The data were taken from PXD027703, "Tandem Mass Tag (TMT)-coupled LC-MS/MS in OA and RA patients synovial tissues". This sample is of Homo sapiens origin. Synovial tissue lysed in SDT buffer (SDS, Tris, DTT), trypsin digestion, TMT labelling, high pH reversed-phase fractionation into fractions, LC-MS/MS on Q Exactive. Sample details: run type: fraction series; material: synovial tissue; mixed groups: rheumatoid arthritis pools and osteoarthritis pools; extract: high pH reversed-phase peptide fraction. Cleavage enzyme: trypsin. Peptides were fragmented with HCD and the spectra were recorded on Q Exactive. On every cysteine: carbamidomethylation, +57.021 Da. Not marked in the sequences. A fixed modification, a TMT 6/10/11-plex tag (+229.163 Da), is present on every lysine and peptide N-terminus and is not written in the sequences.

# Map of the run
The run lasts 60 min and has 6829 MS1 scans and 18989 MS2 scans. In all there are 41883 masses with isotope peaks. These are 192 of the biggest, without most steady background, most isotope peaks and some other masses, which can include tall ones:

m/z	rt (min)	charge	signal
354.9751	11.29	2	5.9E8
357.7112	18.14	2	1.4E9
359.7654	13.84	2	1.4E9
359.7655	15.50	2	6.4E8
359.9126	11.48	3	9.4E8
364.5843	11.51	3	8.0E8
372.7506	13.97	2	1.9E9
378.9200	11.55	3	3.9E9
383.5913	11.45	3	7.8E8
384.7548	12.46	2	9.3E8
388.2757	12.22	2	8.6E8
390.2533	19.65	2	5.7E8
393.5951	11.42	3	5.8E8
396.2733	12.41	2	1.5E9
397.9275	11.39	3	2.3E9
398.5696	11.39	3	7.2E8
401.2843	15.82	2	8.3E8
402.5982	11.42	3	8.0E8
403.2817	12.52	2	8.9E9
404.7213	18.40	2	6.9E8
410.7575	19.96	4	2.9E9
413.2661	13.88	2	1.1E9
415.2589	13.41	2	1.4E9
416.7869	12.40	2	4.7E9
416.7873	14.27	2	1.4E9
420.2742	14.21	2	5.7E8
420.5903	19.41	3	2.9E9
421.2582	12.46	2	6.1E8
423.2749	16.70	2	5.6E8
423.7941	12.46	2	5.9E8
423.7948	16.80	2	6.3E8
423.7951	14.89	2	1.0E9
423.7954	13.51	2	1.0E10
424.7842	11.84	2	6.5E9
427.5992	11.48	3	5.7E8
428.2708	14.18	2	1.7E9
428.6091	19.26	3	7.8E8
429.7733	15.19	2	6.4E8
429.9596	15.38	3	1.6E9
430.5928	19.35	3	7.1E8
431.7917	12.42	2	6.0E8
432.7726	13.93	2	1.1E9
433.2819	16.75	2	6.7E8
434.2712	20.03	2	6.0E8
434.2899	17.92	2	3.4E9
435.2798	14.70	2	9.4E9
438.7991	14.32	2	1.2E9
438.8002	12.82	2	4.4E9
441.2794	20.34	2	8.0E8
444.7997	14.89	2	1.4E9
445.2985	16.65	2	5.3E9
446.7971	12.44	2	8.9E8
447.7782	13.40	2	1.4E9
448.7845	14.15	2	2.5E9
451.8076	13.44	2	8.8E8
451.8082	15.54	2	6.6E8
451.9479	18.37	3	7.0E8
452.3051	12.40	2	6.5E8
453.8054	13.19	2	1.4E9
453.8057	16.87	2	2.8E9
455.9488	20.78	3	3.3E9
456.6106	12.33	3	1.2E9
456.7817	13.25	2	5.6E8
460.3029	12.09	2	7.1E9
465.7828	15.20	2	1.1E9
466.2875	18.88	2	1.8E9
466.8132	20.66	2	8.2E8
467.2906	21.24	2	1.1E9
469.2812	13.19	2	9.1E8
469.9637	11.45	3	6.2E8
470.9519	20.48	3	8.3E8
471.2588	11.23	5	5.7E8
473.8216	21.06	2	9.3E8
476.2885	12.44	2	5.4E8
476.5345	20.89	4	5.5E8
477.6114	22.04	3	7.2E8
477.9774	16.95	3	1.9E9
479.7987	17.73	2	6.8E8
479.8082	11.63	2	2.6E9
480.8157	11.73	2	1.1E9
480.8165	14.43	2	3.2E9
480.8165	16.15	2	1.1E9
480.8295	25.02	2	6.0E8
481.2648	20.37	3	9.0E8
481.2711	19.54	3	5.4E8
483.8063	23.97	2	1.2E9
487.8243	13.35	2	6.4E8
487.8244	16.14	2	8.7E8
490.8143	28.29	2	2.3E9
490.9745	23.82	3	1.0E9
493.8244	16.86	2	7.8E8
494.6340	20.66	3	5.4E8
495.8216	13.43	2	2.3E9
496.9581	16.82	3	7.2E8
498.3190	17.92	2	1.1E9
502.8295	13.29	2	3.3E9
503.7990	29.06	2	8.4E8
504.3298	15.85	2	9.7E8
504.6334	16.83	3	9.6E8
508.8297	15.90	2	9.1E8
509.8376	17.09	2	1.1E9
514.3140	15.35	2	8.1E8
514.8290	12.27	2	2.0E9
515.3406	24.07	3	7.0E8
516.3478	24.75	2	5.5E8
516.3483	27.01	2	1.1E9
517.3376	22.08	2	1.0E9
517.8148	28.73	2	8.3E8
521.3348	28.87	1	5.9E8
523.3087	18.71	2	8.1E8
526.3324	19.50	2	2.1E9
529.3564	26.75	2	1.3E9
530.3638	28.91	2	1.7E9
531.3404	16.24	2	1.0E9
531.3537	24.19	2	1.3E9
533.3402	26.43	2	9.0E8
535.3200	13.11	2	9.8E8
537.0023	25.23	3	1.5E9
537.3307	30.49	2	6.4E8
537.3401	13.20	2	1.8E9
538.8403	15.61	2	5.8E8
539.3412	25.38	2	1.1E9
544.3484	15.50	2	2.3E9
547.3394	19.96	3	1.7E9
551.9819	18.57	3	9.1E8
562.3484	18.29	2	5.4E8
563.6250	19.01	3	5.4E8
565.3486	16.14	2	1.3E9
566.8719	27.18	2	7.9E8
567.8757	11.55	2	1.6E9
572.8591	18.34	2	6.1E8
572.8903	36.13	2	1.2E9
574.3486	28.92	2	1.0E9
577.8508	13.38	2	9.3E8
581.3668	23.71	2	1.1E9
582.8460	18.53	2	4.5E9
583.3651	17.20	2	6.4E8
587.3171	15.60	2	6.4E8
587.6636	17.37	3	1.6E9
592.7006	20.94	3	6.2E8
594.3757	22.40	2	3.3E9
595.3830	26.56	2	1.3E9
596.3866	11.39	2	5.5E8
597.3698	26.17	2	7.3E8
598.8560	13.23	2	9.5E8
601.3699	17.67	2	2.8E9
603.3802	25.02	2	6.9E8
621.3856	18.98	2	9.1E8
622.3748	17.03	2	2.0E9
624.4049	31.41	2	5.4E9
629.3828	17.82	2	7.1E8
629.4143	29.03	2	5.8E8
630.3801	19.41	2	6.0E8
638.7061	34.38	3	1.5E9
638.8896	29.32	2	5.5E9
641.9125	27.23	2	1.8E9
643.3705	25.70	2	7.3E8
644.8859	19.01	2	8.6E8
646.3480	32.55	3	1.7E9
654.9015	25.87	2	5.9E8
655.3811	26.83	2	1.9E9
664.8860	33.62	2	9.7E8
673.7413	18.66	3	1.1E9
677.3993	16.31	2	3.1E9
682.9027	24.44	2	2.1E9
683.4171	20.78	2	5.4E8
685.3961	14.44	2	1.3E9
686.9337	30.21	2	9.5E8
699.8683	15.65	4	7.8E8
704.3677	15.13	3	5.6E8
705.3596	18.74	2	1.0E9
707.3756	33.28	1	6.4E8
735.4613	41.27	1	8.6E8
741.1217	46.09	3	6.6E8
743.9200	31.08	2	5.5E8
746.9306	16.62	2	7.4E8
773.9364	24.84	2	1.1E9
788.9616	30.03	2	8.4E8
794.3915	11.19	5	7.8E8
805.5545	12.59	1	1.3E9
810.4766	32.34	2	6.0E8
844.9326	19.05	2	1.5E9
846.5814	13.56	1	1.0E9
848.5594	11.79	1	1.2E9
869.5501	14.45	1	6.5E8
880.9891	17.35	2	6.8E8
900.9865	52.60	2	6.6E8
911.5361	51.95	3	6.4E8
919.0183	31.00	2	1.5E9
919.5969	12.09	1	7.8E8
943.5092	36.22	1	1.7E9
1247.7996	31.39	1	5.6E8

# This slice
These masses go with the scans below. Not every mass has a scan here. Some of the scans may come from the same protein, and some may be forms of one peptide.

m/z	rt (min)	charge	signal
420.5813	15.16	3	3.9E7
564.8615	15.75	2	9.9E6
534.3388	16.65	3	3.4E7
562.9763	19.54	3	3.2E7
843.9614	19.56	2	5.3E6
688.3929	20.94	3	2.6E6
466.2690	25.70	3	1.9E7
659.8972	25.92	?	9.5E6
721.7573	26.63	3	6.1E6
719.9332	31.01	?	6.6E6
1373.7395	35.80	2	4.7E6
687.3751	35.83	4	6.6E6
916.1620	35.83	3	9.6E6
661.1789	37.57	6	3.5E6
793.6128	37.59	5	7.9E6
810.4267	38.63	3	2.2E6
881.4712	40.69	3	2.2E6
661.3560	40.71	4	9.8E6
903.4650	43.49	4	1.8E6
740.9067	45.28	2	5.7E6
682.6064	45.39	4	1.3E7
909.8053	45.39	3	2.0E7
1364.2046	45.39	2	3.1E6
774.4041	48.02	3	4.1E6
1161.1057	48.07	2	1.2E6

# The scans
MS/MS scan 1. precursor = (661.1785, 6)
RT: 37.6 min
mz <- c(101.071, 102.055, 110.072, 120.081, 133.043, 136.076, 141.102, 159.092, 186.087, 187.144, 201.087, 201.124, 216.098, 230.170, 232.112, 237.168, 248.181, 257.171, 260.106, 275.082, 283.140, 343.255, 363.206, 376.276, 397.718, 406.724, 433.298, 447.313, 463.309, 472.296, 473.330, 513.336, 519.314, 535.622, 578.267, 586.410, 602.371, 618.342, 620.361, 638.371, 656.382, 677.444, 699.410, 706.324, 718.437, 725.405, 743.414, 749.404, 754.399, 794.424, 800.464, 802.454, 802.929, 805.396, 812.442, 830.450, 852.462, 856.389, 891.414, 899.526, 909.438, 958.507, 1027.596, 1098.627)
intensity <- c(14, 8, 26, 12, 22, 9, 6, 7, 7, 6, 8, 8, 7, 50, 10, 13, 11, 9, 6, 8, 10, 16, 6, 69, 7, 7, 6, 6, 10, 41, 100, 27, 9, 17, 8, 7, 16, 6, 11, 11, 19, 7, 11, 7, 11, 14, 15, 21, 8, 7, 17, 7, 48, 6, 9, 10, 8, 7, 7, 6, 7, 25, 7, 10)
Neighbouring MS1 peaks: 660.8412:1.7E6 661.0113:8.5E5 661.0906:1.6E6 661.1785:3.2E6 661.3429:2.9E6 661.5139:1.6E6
Interpreted peaks: [(101.071, "immonium Q"), (102.055, "immonium E"), (110.072, "immonium H"), (133.043, "immonium C(cam)"), (159.092, "immonium W"), (186.087, "internal GQ"), (201.087, "internal AE"), (201.124, "internal VT"), (216.098, "internal SQ"), (230.170, "tag ion"), (232.112, "internal CV-CO"), (257.171, "y_2^2+"), (260.106, "internal CV"), (275.082, "internal NC"), (283.140, "internal PGQ"), (343.255, "b_1"), (376.276, "y_1"), (472.296, "b_2"), (513.336, "y_2"), (535.622, "y_12^3+"), (578.267, "internal PGQSHA"), (618.342, "y_8^2+"), (638.371, "b_4-H2O"), (656.382, "b_4"), (699.410, "y_3"), (725.405, "b_5-H2O"), (743.414, "b_5"), (754.399, "y_11^2+"), (800.464, "y_4"), (802.454, "a_6"), (802.929, "y_12^2+"), (812.442, "b_6-H2O"), (830.450, "b_6"), (852.462, "y_13^2+"), (899.526, "y_5"), (958.507, "b_7"), (1027.596, "y_6"), (1098.627, "y_7")]
Putative IDs: {"IEPSSSQVAEGQTLDLNCVVPGQSHAQVTWHK via the M+1 peak": "very likely", "IEPSSSQVAEGQTLDLN(deam)CVVPGQSHAQVTWHK": "long shot"}
Either deamidation, or the instrument picked a heavier isotope.

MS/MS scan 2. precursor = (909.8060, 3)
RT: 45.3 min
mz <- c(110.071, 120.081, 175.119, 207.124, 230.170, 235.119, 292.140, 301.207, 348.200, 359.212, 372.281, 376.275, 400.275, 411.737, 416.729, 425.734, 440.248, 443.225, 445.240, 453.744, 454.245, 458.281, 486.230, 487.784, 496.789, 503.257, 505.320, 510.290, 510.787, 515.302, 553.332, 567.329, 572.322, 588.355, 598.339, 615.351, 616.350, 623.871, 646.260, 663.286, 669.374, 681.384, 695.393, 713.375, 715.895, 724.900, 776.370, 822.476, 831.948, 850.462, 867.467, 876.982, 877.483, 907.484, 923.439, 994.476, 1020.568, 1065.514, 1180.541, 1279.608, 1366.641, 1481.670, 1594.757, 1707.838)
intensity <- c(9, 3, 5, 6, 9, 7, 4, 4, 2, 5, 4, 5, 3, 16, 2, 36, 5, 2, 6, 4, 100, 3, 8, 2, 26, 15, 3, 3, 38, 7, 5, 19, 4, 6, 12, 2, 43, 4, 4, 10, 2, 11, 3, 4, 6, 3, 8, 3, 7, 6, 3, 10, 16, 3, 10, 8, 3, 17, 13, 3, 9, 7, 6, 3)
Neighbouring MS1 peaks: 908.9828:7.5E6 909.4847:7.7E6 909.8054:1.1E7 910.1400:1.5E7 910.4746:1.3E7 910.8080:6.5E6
Interpreted peaks: [(110.071, "immonium H"), (120.081, "immonium F"), (175.119, "y_1"), (207.124, "internal PH-CO"), (230.170, "tag ion"), (235.119, "internal PH"), (292.140, "internal PHG"), (359.212, "b_1"), (416.729, "b_6-H2O^2+"), (425.734, "b_6^2+"), (445.240, "b_7-H2O^2+"), (454.245, "b_7^2+"), (458.281, "b_2"), (486.230, "y_5-NH3"), (503.257, "y_5"), (510.787, "b_8^2+"), (515.302, "b_3"), (567.329, "b_9^2+"), (588.355, "a_4"), (598.339, "b_4-H2O"), (616.350, "b_4"), (623.871, "b_10^2+"), (646.260, "y_6-NH3"), (663.286, "y_6"), (681.384, "b_11^2+"), (695.393, "b_5-H2O"), (715.895, "b_12-H2O^2+"), (724.900, "b_12^2+"), (776.370, "y_7"), (831.948, "b_14^2+"), (850.462, "b_6"), (867.467, "b_15^2+"), (907.484, "b_7"), (923.439, "y_8"), (994.476, "y_9"), (1020.568, "b_8"), (1065.514, "y_10"), (1180.541, "y_11"), (1279.608, "y_12"), (1366.641, "y_13"), (1481.670, "y_14"), (1594.757, "y_15"), (1707.838, "y_16")]
Putative IDs: {"EVGTPHGIILDSVDAAFICPGSSR": "near certain"}

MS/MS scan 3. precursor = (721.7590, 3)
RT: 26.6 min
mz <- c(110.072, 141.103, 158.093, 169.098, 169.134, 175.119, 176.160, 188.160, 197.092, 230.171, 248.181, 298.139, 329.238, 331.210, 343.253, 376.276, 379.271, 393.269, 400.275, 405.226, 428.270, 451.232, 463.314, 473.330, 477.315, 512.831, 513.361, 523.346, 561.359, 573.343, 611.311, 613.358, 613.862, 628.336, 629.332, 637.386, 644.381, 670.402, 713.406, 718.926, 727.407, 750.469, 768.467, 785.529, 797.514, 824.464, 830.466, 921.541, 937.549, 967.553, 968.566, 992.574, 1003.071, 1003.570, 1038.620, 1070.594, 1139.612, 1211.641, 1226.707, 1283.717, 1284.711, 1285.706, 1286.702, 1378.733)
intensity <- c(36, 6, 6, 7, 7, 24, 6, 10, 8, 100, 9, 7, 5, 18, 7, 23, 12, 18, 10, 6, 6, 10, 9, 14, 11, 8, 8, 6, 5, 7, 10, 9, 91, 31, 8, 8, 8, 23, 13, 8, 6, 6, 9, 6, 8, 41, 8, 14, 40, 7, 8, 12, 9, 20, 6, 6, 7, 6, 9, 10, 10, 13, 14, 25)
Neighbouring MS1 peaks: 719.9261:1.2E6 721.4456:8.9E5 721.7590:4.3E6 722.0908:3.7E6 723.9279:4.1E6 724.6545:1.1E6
Interpreted peaks: [(141.103, "internal PA-CO"), (158.093, "y_1-NH3"), (169.098, "internal PA"), (175.119, "y_1"), (230.171, "tag ion"), (298.139, "internal PAE"), (331.210, "y_3"), (393.269, "b_3^2+"), (400.275, "a_2"), (428.270, "b_2"), (477.315, "b_5^2+"), (512.831, "b_6^2+"), (611.311, "y_6-NH3"), (613.862, "b_8^2+"), (628.336, "y_6"), (670.402, "b_9^2+"), (718.926, "b_10^2+"), (727.407, "y_7"), (768.467, "b_11^2+"), (785.529, "b_3"), (824.464, "y_8"), (937.549, "y_9"), (1139.612, "y_11"), (1226.707, "b_8"), (1378.733, "y_14")]
Putative IDs: {"PTKPAASDLPVPAEGVR": "near certain"}

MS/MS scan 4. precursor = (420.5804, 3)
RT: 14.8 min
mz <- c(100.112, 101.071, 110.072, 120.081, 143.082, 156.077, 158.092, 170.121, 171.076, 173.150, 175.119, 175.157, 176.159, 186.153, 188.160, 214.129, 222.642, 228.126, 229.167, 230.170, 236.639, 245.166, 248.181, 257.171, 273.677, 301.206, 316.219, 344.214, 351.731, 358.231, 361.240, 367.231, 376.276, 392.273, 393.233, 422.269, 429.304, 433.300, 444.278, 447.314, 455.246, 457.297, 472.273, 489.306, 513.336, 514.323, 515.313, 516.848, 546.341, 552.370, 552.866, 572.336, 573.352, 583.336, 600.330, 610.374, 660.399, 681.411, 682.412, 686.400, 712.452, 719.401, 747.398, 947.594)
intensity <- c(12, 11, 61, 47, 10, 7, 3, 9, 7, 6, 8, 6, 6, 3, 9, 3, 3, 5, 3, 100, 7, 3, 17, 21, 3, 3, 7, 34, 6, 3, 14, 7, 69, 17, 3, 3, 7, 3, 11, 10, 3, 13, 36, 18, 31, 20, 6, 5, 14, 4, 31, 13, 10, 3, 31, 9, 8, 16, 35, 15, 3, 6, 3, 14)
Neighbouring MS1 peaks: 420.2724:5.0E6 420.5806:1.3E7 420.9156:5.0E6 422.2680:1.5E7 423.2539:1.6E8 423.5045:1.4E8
Interpreted peaks: none made
Putative IDs: unidentified

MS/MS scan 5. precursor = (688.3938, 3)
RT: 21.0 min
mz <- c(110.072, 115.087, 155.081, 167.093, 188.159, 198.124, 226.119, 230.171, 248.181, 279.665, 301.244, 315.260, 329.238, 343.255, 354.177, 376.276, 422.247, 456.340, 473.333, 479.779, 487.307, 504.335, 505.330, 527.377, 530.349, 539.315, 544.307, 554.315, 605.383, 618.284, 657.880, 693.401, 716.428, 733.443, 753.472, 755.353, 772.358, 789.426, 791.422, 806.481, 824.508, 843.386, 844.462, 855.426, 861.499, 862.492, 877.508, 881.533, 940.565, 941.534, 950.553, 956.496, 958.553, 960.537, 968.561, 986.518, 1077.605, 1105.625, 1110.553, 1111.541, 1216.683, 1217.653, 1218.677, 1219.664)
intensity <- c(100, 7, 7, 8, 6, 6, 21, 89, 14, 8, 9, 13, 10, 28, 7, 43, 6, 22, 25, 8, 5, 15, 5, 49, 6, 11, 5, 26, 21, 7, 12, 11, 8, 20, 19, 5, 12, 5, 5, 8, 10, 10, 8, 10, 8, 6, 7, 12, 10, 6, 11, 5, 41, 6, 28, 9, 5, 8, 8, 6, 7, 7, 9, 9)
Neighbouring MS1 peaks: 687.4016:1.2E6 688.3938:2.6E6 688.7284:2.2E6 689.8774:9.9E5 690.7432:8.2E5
Interpreted peaks: [(110.072, "immonium H"), (198.124, "internal PQ-CO"), (226.119, "internal PQ"), (230.171, "tag ion"), (315.260, "a_1"), (343.255, "b_1"), (354.177, "internal PQQ"), (376.276, "y_1"), (422.247, "y_5-H2O^2+"), (456.340, "b_2"), (479.779, "y_6^2+"), (487.307, "y_2-NH3"), (504.335, "y_2"), (527.377, "b_3"), (544.307, "b_9-H2O^2+"), (605.383, "y_3"), (733.443, "y_4"), (753.472, "b_5"), (824.508, "b_6"), (844.462, "b_14^2+"), (861.499, "y_5"), (881.533, "b_7"), (940.565, "a_8"), (941.534, "y_6-NH3"), (950.553, "b_8-H2O"), (958.553, "y_6"), (968.561, "b_8"), (1077.605, "y_7-H2O"), (1105.625, "b_9")]
Putative IDs: {"LLAPEAGSHPQQTQK": "near certain"}

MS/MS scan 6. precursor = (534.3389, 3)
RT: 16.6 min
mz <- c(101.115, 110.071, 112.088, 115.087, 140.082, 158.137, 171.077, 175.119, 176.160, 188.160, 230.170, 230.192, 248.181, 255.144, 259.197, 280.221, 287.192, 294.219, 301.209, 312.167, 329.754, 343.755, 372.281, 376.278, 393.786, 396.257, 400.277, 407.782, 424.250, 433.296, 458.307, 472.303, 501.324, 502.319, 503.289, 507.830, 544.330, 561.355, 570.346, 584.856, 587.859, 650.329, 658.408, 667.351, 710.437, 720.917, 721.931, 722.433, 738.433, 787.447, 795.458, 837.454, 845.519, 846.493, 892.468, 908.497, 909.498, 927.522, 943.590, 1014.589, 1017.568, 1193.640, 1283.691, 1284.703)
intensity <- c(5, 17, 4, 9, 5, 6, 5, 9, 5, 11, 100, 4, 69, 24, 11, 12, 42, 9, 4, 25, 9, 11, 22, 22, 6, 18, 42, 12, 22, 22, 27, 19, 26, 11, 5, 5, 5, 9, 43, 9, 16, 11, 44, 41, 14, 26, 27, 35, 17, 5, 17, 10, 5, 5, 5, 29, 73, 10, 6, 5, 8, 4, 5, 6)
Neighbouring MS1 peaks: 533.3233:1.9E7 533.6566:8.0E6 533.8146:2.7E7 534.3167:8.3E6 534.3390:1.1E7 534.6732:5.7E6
Interpreted peaks: [(230.170, "tag ion"), (294.219, "b_1^2+"), (343.755, "b_2^2+"), (376.278, "y_1"), (407.782, "b_3^2+"), (433.296, "y_2"), (472.303, "b_4^2+"), (544.330, "y_3-NH3"), (561.355, "y_3"), (584.856, "b_6^2+"), (658.408, "y_4"), (787.447, "y_5"), (943.590, "b_4"), (1014.589, "y_7")]
Putative IDs: {"KVQEPQGK": "near certain"}

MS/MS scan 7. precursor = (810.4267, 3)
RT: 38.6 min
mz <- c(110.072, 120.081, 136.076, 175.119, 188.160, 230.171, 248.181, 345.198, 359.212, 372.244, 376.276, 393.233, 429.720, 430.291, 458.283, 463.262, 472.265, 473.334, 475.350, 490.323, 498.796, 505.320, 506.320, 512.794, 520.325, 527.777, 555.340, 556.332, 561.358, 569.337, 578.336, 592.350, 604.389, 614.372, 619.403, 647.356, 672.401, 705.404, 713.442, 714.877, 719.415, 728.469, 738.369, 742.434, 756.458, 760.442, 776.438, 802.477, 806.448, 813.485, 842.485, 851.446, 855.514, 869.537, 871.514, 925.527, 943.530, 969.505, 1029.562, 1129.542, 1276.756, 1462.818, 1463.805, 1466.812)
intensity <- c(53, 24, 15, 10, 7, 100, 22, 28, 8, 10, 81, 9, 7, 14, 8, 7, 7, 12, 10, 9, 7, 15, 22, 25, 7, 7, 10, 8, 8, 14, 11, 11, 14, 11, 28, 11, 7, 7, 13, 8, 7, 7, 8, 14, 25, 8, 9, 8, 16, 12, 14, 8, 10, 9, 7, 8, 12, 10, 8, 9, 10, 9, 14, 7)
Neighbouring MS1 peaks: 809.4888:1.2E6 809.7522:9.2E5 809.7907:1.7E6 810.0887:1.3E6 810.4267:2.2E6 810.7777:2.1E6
Interpreted peaks: [(110.072, "immonium H"), (136.076, "immonium Y"), (230.171, "tag ion"), (376.276, "y_1"), (393.233, "b_1"), (505.320, "y_2"), (506.320, "b_2"), (512.794, "b_7^2+"), (569.337, "b_8^2+"), (604.389, "y_3"), (619.403, "b_3"), (719.415, "y_4"), (728.469, "a_4"), (756.458, "b_4"), (806.448, "y_5"), (813.485, "b_5"), (969.505, "y_6"), (1129.542, "y_7")]
Putative IDs: {"YLIHGPNLYCYSDVEK": "near certain"}

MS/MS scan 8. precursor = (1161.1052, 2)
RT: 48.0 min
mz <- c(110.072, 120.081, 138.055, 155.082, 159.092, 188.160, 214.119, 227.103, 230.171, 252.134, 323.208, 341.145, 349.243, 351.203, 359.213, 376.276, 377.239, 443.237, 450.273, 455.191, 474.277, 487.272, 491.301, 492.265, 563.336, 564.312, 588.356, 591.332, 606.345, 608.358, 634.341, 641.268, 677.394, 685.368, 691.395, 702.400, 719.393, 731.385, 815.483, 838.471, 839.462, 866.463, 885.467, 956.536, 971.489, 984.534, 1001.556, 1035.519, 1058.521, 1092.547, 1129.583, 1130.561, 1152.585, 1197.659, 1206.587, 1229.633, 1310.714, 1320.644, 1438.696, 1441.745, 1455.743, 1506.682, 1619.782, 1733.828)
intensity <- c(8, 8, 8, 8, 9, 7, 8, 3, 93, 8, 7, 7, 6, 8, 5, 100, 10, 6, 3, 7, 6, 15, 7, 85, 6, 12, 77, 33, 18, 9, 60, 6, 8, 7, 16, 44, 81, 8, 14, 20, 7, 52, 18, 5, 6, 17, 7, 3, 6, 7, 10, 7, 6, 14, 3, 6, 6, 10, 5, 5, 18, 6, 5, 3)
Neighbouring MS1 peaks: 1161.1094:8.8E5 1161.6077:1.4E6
Interpreted peaks: [(120.081, "immonium F"), (159.092, "immonium W"), (227.103, "internal PE"), (230.171, "tag ion"), (341.145, "internal PEN"), (349.243, "a_1"), (376.276, "y_1"), (377.239, "b_1"), (455.191, "internal PENN"), (474.277, "y_2-NH3"), (491.301, "y_2"), (492.265, "b_2"), (563.336, "a_3"), (588.356, "y_3"), (591.332, "b_3"), (641.268, "internal PENNW"), (685.368, "y_4-NH3"), (691.395, "a_4"), (702.400, "y_4"), (719.393, "b_4"), (815.483, "y_5"), (838.471, "a_5"), (866.463, "b_5"), (984.534, "y_6-NH3"), (1001.556, "y_6"), (1092.547, "b_7"), (1152.585, "p-NH3^2+"), (1206.587, "b_8"), (1229.633, "y_8"), (1320.644, "b_9"), (1438.696, "y_10-NH3"), (1455.743, "y_10"), (1619.782, "b_11"), (1733.828, "b_12")]
Putative IDs: {"FDVQFPENNWINPDK": "near certain"}

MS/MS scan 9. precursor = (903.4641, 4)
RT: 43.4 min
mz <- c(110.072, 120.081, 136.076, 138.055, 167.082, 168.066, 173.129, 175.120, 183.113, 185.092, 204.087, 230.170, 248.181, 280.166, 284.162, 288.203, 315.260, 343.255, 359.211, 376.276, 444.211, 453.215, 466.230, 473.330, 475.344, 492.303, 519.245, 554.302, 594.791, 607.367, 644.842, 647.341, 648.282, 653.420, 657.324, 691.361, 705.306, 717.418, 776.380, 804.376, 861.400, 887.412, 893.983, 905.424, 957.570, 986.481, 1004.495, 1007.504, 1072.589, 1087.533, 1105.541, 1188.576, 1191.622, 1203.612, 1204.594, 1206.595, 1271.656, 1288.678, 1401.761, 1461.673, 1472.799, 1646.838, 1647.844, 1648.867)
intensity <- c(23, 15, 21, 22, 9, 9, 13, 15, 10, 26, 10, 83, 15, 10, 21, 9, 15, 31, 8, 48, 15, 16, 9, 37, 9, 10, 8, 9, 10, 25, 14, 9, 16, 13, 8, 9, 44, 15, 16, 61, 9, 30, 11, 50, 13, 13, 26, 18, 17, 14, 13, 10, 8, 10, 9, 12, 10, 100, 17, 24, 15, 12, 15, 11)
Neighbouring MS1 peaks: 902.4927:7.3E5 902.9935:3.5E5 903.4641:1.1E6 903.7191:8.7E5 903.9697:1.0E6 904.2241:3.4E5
Interpreted peaks: [(110.072, "immonium H"), (136.076, "immonium Y"), (167.082, "internal PS-H2O"), (175.120, "y_1"), (185.092, "internal PS"), (230.170, "tag ion"), (288.203, "y_2"), (519.245, "b_2"), (554.302, "y_4"), (644.842, "y_11^2+"), (648.282, "b_3"), (691.361, "y_5"), (705.306, "b_4"), (776.380, "a_5"), (804.376, "b_5"), (887.412, "b_6-H2O"), (905.424, "b_6"), (986.481, "b_7-H2O"), (1004.495, "b_7"), (1007.504, "y_8"), (1087.533, "b_8-H2O"), (1105.541, "b_8"), (1188.576, "b_9-H2O"), (1191.622, "y_10"), (1206.595, "b_9"), (1271.656, "y_11-NH3"), (1288.678, "y_11"), (1401.761, "y_12"), (1472.799, "y_13")]
Putative IDs: {"CEEGVTVTTPSLSGAGSYLALPALTNTHHELR": "near certain"}

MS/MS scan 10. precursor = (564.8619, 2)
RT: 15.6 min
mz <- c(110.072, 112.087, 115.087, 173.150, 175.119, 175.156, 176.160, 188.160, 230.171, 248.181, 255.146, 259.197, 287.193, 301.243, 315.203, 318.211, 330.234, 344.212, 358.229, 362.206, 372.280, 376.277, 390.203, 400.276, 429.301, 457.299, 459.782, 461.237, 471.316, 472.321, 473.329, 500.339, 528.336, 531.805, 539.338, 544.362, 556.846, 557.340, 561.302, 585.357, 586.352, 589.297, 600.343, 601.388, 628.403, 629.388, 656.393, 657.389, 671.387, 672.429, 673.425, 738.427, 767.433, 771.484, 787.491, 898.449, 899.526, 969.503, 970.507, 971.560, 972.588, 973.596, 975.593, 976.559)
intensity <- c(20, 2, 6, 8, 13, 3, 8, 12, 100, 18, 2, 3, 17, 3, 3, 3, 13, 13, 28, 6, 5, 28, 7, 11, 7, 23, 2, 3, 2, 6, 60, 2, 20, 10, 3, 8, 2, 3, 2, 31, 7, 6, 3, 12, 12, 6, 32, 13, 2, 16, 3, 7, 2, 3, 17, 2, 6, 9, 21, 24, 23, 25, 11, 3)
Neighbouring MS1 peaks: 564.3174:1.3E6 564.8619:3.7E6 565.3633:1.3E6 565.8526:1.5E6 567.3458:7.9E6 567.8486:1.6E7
Interpreted peaks: [(230.171, "tag ion"), (259.197, "a_1"), (287.193, "b_1"), (330.234, "a_2"), (358.229, "b_2"), (376.277, "y_1"), (429.301, "a_3"), (457.299, "b_3"), (473.329, "y_2"), (500.339, "a_4"), (528.336, "b_4"), (544.362, "y_3"), (585.357, "b_5"), (601.388, "y_4"), (628.403, "a_6"), (656.393, "b_6"), (672.429, "y_5")]
Putative IDs: {"GAVAGAPK": "near certain"}

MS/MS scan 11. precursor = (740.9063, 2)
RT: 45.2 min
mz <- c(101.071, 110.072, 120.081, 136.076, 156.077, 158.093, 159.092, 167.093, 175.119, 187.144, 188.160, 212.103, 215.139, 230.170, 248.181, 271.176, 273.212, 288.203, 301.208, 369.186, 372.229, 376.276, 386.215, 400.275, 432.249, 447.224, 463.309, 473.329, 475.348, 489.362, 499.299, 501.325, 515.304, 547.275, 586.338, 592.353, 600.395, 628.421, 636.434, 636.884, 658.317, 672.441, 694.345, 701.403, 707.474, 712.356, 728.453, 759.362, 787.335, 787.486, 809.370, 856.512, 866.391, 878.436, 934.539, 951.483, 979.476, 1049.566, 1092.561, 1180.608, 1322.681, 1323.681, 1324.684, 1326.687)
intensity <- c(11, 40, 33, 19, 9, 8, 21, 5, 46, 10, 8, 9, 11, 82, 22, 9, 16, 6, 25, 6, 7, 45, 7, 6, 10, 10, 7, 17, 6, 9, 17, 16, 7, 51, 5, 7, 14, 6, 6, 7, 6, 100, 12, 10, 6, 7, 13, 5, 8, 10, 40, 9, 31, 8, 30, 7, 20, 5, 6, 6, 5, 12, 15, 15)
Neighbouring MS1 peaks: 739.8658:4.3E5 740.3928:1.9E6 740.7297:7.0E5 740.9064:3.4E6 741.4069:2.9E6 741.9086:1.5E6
Interpreted peaks: [(120.081, "immonium F"), (158.093, "y_1-NH3"), (175.119, "y_1"), (187.144, "internal LT-CO"), (215.139, "internal LT"), (230.170, "tag ion"), (271.176, "y_2-NH3"), (273.212, "a_1"), (288.203, "y_2"), (301.208, "b_1"), (372.229, "y_3-NH3"), (432.249, "b_2"), (547.275, "b_3"), (672.441, "y_6"), (694.345, "b_4"), (809.370, "b_5"), (866.391, "b_6"), (934.539, "y_8"), (951.483, "a_7"), (979.476, "b_7"), (1049.566, "y_9"), (1092.561, "b_8"), (1180.608, "y_10")]
Putative IDs: {"AMDFN(deam)GILTIR": "near certain"}

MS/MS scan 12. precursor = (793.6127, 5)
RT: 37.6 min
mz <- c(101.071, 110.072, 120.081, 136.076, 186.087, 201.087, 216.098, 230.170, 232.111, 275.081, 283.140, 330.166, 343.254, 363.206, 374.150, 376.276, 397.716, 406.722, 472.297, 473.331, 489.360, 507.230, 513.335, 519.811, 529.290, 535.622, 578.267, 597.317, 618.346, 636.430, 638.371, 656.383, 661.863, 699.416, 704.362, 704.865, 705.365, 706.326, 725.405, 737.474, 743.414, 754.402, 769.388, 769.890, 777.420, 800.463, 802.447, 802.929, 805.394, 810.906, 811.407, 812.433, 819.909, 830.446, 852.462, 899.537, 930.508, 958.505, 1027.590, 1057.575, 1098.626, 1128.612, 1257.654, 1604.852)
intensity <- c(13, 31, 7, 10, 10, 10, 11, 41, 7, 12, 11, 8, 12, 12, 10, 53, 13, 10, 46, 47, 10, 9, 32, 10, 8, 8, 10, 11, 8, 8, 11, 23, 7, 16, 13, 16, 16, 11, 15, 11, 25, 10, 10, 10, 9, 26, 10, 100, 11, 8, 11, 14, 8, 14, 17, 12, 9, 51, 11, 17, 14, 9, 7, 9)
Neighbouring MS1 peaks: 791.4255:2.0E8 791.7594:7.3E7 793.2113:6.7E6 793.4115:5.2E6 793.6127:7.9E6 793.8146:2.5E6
Interpreted peaks: [(101.071, "immonium Q"), (110.072, "immonium H"), (186.087, "internal GQ"), (201.087, "internal AE"), (216.098, "internal SQ"), (230.170, "tag ion"), (275.081, "internal NC"), (283.140, "internal PGQ"), (330.166, "internal TLD"), (343.254, "b_1"), (374.150, "internal NCV"), (376.276, "y_1"), (472.297, "b_2"), (507.230, "internal PGQSH"), (513.335, "y_2"), (535.622, "y_12^3+"), (578.267, "internal PGQSHA"), (618.346, "y_8^2+"), (638.371, "b_4-H2O"), (656.383, "b_4"), (661.863, "y_9^2+"), (699.416, "y_3"), (725.405, "b_5-H2O"), (743.414, "b_5"), (754.402, "y_11^2+"), (800.463, "y_4"), (802.447, "a_6"), (802.929, "y_12^2+"), (812.433, "b_6-H2O"), (830.446, "b_6"), (852.462, "y_13^2+"), (899.537, "y_5"), (930.508, "a_7"), (958.505, "b_7"), (1027.590, "y_6"), (1057.575, "b_8"), (1098.626, "y_7"), (1128.612, "b_9"), (1257.654, "b_10"), (1604.852, "y_12")]
Putative IDs: {"IEPSSSQVAEGQTLDLNCVVPGQSHAQVTWHK via the M+3 peak": "likely", "IEPSSSQVAEGQTLDLN(deam)CVVPGQSHAQVTWHK via the M+2 peak": "long shot", "IEPSSSQVAEGQ(deam)TLDLNCVVPGQSHAQVTWHK via the M+2 peak": "long shot"}
Either deamidation, or the instrument picked a heavier isotope.

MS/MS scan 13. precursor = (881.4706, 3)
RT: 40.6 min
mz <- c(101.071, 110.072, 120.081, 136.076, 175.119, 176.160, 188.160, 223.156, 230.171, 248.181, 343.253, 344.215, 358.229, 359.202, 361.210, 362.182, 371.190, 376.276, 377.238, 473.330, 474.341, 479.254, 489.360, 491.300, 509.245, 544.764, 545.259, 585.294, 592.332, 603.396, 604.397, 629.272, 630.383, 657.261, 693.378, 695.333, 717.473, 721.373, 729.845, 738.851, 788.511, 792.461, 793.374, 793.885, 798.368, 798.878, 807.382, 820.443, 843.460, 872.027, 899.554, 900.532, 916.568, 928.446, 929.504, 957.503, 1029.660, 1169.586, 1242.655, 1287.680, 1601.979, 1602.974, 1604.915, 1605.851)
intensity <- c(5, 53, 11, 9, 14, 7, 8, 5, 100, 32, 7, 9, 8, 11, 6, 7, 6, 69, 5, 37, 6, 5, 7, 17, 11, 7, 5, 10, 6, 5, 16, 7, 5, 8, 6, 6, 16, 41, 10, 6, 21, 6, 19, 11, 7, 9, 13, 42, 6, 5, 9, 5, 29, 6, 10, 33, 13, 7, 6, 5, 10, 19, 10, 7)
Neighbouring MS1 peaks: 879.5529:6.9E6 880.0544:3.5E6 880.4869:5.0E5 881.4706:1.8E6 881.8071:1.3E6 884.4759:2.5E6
Interpreted peaks: [(101.071, "immonium Q"), (110.072, "immonium H"), (120.081, "immonium F"), (136.076, "immonium Y"), (230.171, "tag ion"), (344.215, "b_1"), (376.276, "y_1"), (479.254, "b_6^2+"), (491.300, "y_2"), (585.294, "b_8^2+"), (592.332, "b_3"), (657.261, "internal PDYGSH"), (693.378, "a_4"), (695.333, "b_10^2+"), (717.473, "y_4"), (721.373, "b_4"), (729.845, "b_11-H2O^2+"), (738.851, "b_11^2+"), (788.511, "y_5"), (798.878, "b_12-NH3^2+"), (807.382, "b_12^2+"), (820.443, "b_5"), (843.460, "y_13^2+"), (916.568, "y_6"), (929.504, "a_6"), (957.503, "b_6"), (1029.660, "y_7"), (1169.586, "b_8")]
Putative IDs: {"NFTEVHPDYGSHIQALLDK": "near certain"}

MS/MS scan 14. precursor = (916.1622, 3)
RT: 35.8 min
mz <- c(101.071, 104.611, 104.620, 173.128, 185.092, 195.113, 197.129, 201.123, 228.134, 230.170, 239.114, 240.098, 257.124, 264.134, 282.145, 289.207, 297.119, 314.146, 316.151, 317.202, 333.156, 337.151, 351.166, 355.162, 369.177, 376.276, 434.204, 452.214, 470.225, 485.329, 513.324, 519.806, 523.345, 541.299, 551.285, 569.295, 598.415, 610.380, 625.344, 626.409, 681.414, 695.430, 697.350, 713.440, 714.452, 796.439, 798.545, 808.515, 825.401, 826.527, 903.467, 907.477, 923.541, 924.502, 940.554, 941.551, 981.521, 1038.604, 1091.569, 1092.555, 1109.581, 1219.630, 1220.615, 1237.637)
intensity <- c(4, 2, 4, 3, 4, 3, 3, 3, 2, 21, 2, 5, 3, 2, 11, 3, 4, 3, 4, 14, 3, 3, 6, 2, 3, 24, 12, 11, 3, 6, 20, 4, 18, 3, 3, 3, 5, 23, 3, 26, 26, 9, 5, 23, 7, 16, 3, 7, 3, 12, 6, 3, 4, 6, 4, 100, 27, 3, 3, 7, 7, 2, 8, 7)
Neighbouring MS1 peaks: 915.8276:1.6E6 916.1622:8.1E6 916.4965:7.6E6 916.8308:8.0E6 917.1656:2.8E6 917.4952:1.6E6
Interpreted peaks: [(101.071, "immonium Q"), (173.128, "internal IS-CO"), (185.092, "internal PS"), (195.113, "internal PP"), (197.129, "internal PV"), (201.123, "internal IS"), (228.134, "internal VQ"), (230.170, "tag ion"), (257.124, "internal QQ"), (264.134, "internal PPS-H2O"), (282.145, "internal PPS"), (289.207, "a_1"), (314.146, "internal QQG"), (316.151, "internal SID"), (317.202, "b_1"), (369.177, "internal PPSS"), (376.276, "y_1"), (470.225, "internal PPSST"), (485.329, "a_3"), (513.324, "b_3"), (523.345, "y_2"), (569.295, "internal PPSSTV"), (598.415, "a_4"), (610.380, "y_3"), (626.409, "b_4"), (681.414, "y_4"), (695.430, "b_5-H2O"), (713.440, "b_5"), (796.439, "y_5"), (808.515, "b_6-H2O"), (826.527, "b_6"), (903.467, "y_15^2+"), (907.477, "y_6-NH3"), (923.541, "b_7-H2O"), (924.502, "y_6"), (941.551, "b_7"), (981.521, "y_7"), (1038.604, "b_8"), (1091.569, "y_8-H2O"), (1092.555, "y_8-NH3"), (1109.581, "y_8"), (1219.630, "y_9-H2O"), (1220.615, "y_9-NH3"), (1237.637, "y_9")]
Putative IDs: {"SPVISIDPPSSTVQQGQDASFK": "near certain"}

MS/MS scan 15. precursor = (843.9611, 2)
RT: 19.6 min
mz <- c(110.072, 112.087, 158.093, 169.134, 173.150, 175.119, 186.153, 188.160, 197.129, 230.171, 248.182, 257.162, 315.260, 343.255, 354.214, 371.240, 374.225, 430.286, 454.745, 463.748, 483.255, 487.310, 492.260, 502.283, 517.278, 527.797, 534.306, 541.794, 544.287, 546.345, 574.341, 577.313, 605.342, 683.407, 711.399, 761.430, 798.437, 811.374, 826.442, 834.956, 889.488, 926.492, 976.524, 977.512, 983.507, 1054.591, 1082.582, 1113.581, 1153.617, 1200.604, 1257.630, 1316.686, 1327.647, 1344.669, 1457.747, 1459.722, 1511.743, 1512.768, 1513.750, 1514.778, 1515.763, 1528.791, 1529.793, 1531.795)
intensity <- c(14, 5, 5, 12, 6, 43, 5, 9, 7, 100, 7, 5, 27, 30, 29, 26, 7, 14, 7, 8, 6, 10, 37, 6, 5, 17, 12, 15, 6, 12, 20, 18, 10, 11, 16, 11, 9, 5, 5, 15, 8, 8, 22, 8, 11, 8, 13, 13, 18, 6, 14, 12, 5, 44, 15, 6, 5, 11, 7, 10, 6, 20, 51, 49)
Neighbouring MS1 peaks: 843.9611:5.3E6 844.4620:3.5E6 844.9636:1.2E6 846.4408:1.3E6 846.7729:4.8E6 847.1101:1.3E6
Interpreted peaks: [(110.072, "immonium H"), (112.087, "immonium R-NH3"), (158.093, "y_1-NH3"), (169.134, "internal PV-CO"), (175.119, "y_1"), (197.129, "internal PV"), (230.171, "tag ion"), (257.162, "y_2-NH3"), (315.260, "a_1"), (343.255, "b_1"), (354.214, "y_3-NH3"), (371.240, "y_3"), (430.286, "b_2"), (454.745, "b_7-H2O^2+"), (463.748, "b_7^2+"), (483.255, "b_8-H2O^2+"), (487.310, "b_3"), (492.260, "b_8^2+"), (517.278, "y_4-NH3"), (534.306, "y_4"), (541.794, "b_9^2+"), (546.345, "a_4"), (574.341, "b_4"), (577.313, "b_10^2+"), (605.342, "y_5"), (683.407, "a_5"), (711.399, "b_5"), (761.430, "y_7"), (798.437, "b_6"), (834.956, "p-H2O^2+"), (889.488, "y_8"), (926.492, "b_7"), (976.524, "y_9"), (983.507, "b_8"), (1054.591, "a_9"), (1082.582, "b_9"), (1113.581, "y_10"), (1153.617, "b_10"), (1200.604, "y_11"), (1257.630, "y_12"), (1316.686, "b_11"), (1327.647, "y_13-NH3"), (1344.669, "y_13")]
Putative IDs: {"LSGSHSQGVAYPVR": "near certain"}

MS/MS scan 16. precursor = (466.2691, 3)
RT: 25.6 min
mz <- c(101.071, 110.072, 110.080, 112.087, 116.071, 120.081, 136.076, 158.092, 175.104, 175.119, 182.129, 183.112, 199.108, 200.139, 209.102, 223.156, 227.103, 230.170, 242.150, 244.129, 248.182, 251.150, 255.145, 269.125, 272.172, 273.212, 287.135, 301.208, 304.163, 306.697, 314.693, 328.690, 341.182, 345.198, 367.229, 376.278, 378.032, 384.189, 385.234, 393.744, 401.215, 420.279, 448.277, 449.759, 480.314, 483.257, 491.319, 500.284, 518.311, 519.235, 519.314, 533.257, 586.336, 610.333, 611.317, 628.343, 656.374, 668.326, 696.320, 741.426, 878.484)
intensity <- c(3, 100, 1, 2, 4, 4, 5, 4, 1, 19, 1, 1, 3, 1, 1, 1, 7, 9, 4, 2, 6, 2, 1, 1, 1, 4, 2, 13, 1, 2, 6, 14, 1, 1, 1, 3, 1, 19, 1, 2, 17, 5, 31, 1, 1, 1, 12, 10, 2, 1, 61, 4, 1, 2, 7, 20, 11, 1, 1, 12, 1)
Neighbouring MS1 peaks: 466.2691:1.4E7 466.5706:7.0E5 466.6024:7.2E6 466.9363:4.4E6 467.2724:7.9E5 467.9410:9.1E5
Interpreted peaks: [(101.071, "immonium Q"), (110.072, "immonium H"), (112.087, "immonium R-NH3"), (120.081, "immonium F"), (158.092, "y_1-NH3"), (175.119, "y_1"), (199.108, "internal PE-CO"), (209.102, "internal AH"), (223.156, "internal HL-CO"), (227.103, "internal PE"), (230.170, "tag ion"), (242.150, "internal LQ"), (251.150, "internal HL"), (273.212, "a_1"), (287.135, "y_2-NH3"), (301.208, "b_1"), (304.163, "y_2"), (328.690, "b_4^2+"), (384.189, "y_3-NH3"), (385.234, "b_5^2+"), (401.215, "y_3"), (420.279, "a_2"), (448.277, "b_2"), (483.257, "y_4-NH3"), (491.319, "a_3"), (500.284, "y_4"), (519.314, "b_3"), (610.333, "y_5-H2O"), (611.317, "y_5-NH3"), (628.343, "y_5"), (656.374, "b_4"), (741.426, "y_6"), (878.484, "y_7")]
Putative IDs: {"AFAHLQVPER": "near certain"}

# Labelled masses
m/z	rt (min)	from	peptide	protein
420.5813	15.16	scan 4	unlabelled	-
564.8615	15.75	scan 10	GAVAGAPK	NES
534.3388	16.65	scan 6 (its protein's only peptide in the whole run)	KVQEPQGK	VKORC1 (rests on one peptide)
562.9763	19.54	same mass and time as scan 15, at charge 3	LSGSHSQGVAYPVR	HSPG2
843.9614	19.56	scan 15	LSGSHSQGVAYPVR	HSPG2
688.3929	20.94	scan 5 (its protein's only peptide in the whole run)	LLAPEAGSHPQQTQK	TOR1AIP2 (rests on one peptide)
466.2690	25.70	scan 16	AFAHLQVPER	HSPG2
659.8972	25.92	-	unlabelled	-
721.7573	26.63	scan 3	PTKPAASDLPVPAEGVR	CALD1
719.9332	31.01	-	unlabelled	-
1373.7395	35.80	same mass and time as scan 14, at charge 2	SPVISIDPPSSTVQQGQDASFK	HSPG2
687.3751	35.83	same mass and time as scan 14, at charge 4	SPVISIDPPSSTVQQGQDASFK	HSPG2
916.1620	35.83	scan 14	SPVISIDPPSSTVQQGQDASFK	HSPG2
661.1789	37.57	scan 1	IEPSSSQVAEGQTLDLNCVVPGQSHAQVTWHK via the M+1 peak	HSPG2
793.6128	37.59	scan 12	IEPSSSQVAEGQTLDLNCVVPGQSHAQVTWHK via the M+3 peak (uncertain)	HSPG2
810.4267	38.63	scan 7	YLIHGPNLYCYSDVEK	HPX
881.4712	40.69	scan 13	NFTEVHPDYGSHIQALLDK	CAT
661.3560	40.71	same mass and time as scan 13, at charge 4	NFTEVHPDYGSHIQALLDK	CAT
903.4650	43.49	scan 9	CEEGVTVTTPSLSGAGSYLALPALTNTHHELR	HSPG2
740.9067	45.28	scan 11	AMDFN(deam)GILTIR	HSPG2
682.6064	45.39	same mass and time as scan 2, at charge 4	EVGTPHGIILDSVDAAFICPGSSR	HPX
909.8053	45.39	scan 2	EVGTPHGIILDSVDAAFICPGSSR	HPX
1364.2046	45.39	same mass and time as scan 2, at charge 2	EVGTPHGIILDSVDAAFICPGSSR	HPX
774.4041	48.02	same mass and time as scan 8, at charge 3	FDVQFPENNWINPDK	DNAJA2
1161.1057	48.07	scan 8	FDVQFPENNWINPDK	DNAJA2

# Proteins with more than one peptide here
- Scans 1, 9, 11, 12, 14, 15 and 16: 6 peptides of Basement membrane-specific heparan sulfate proteoglycan core protein (HSPG2, P98160). These scans cover residues 1818-1828, 2345-2376, 2524-2537, 3021-3042, 3652-3661 and 3921-3952 of its 4391 residues.
- Scans 2 and 7: 2 peptides of Hemopexin (HPX, P02790). These scans cover residues 348-371 and 426-441 of its 462 residues.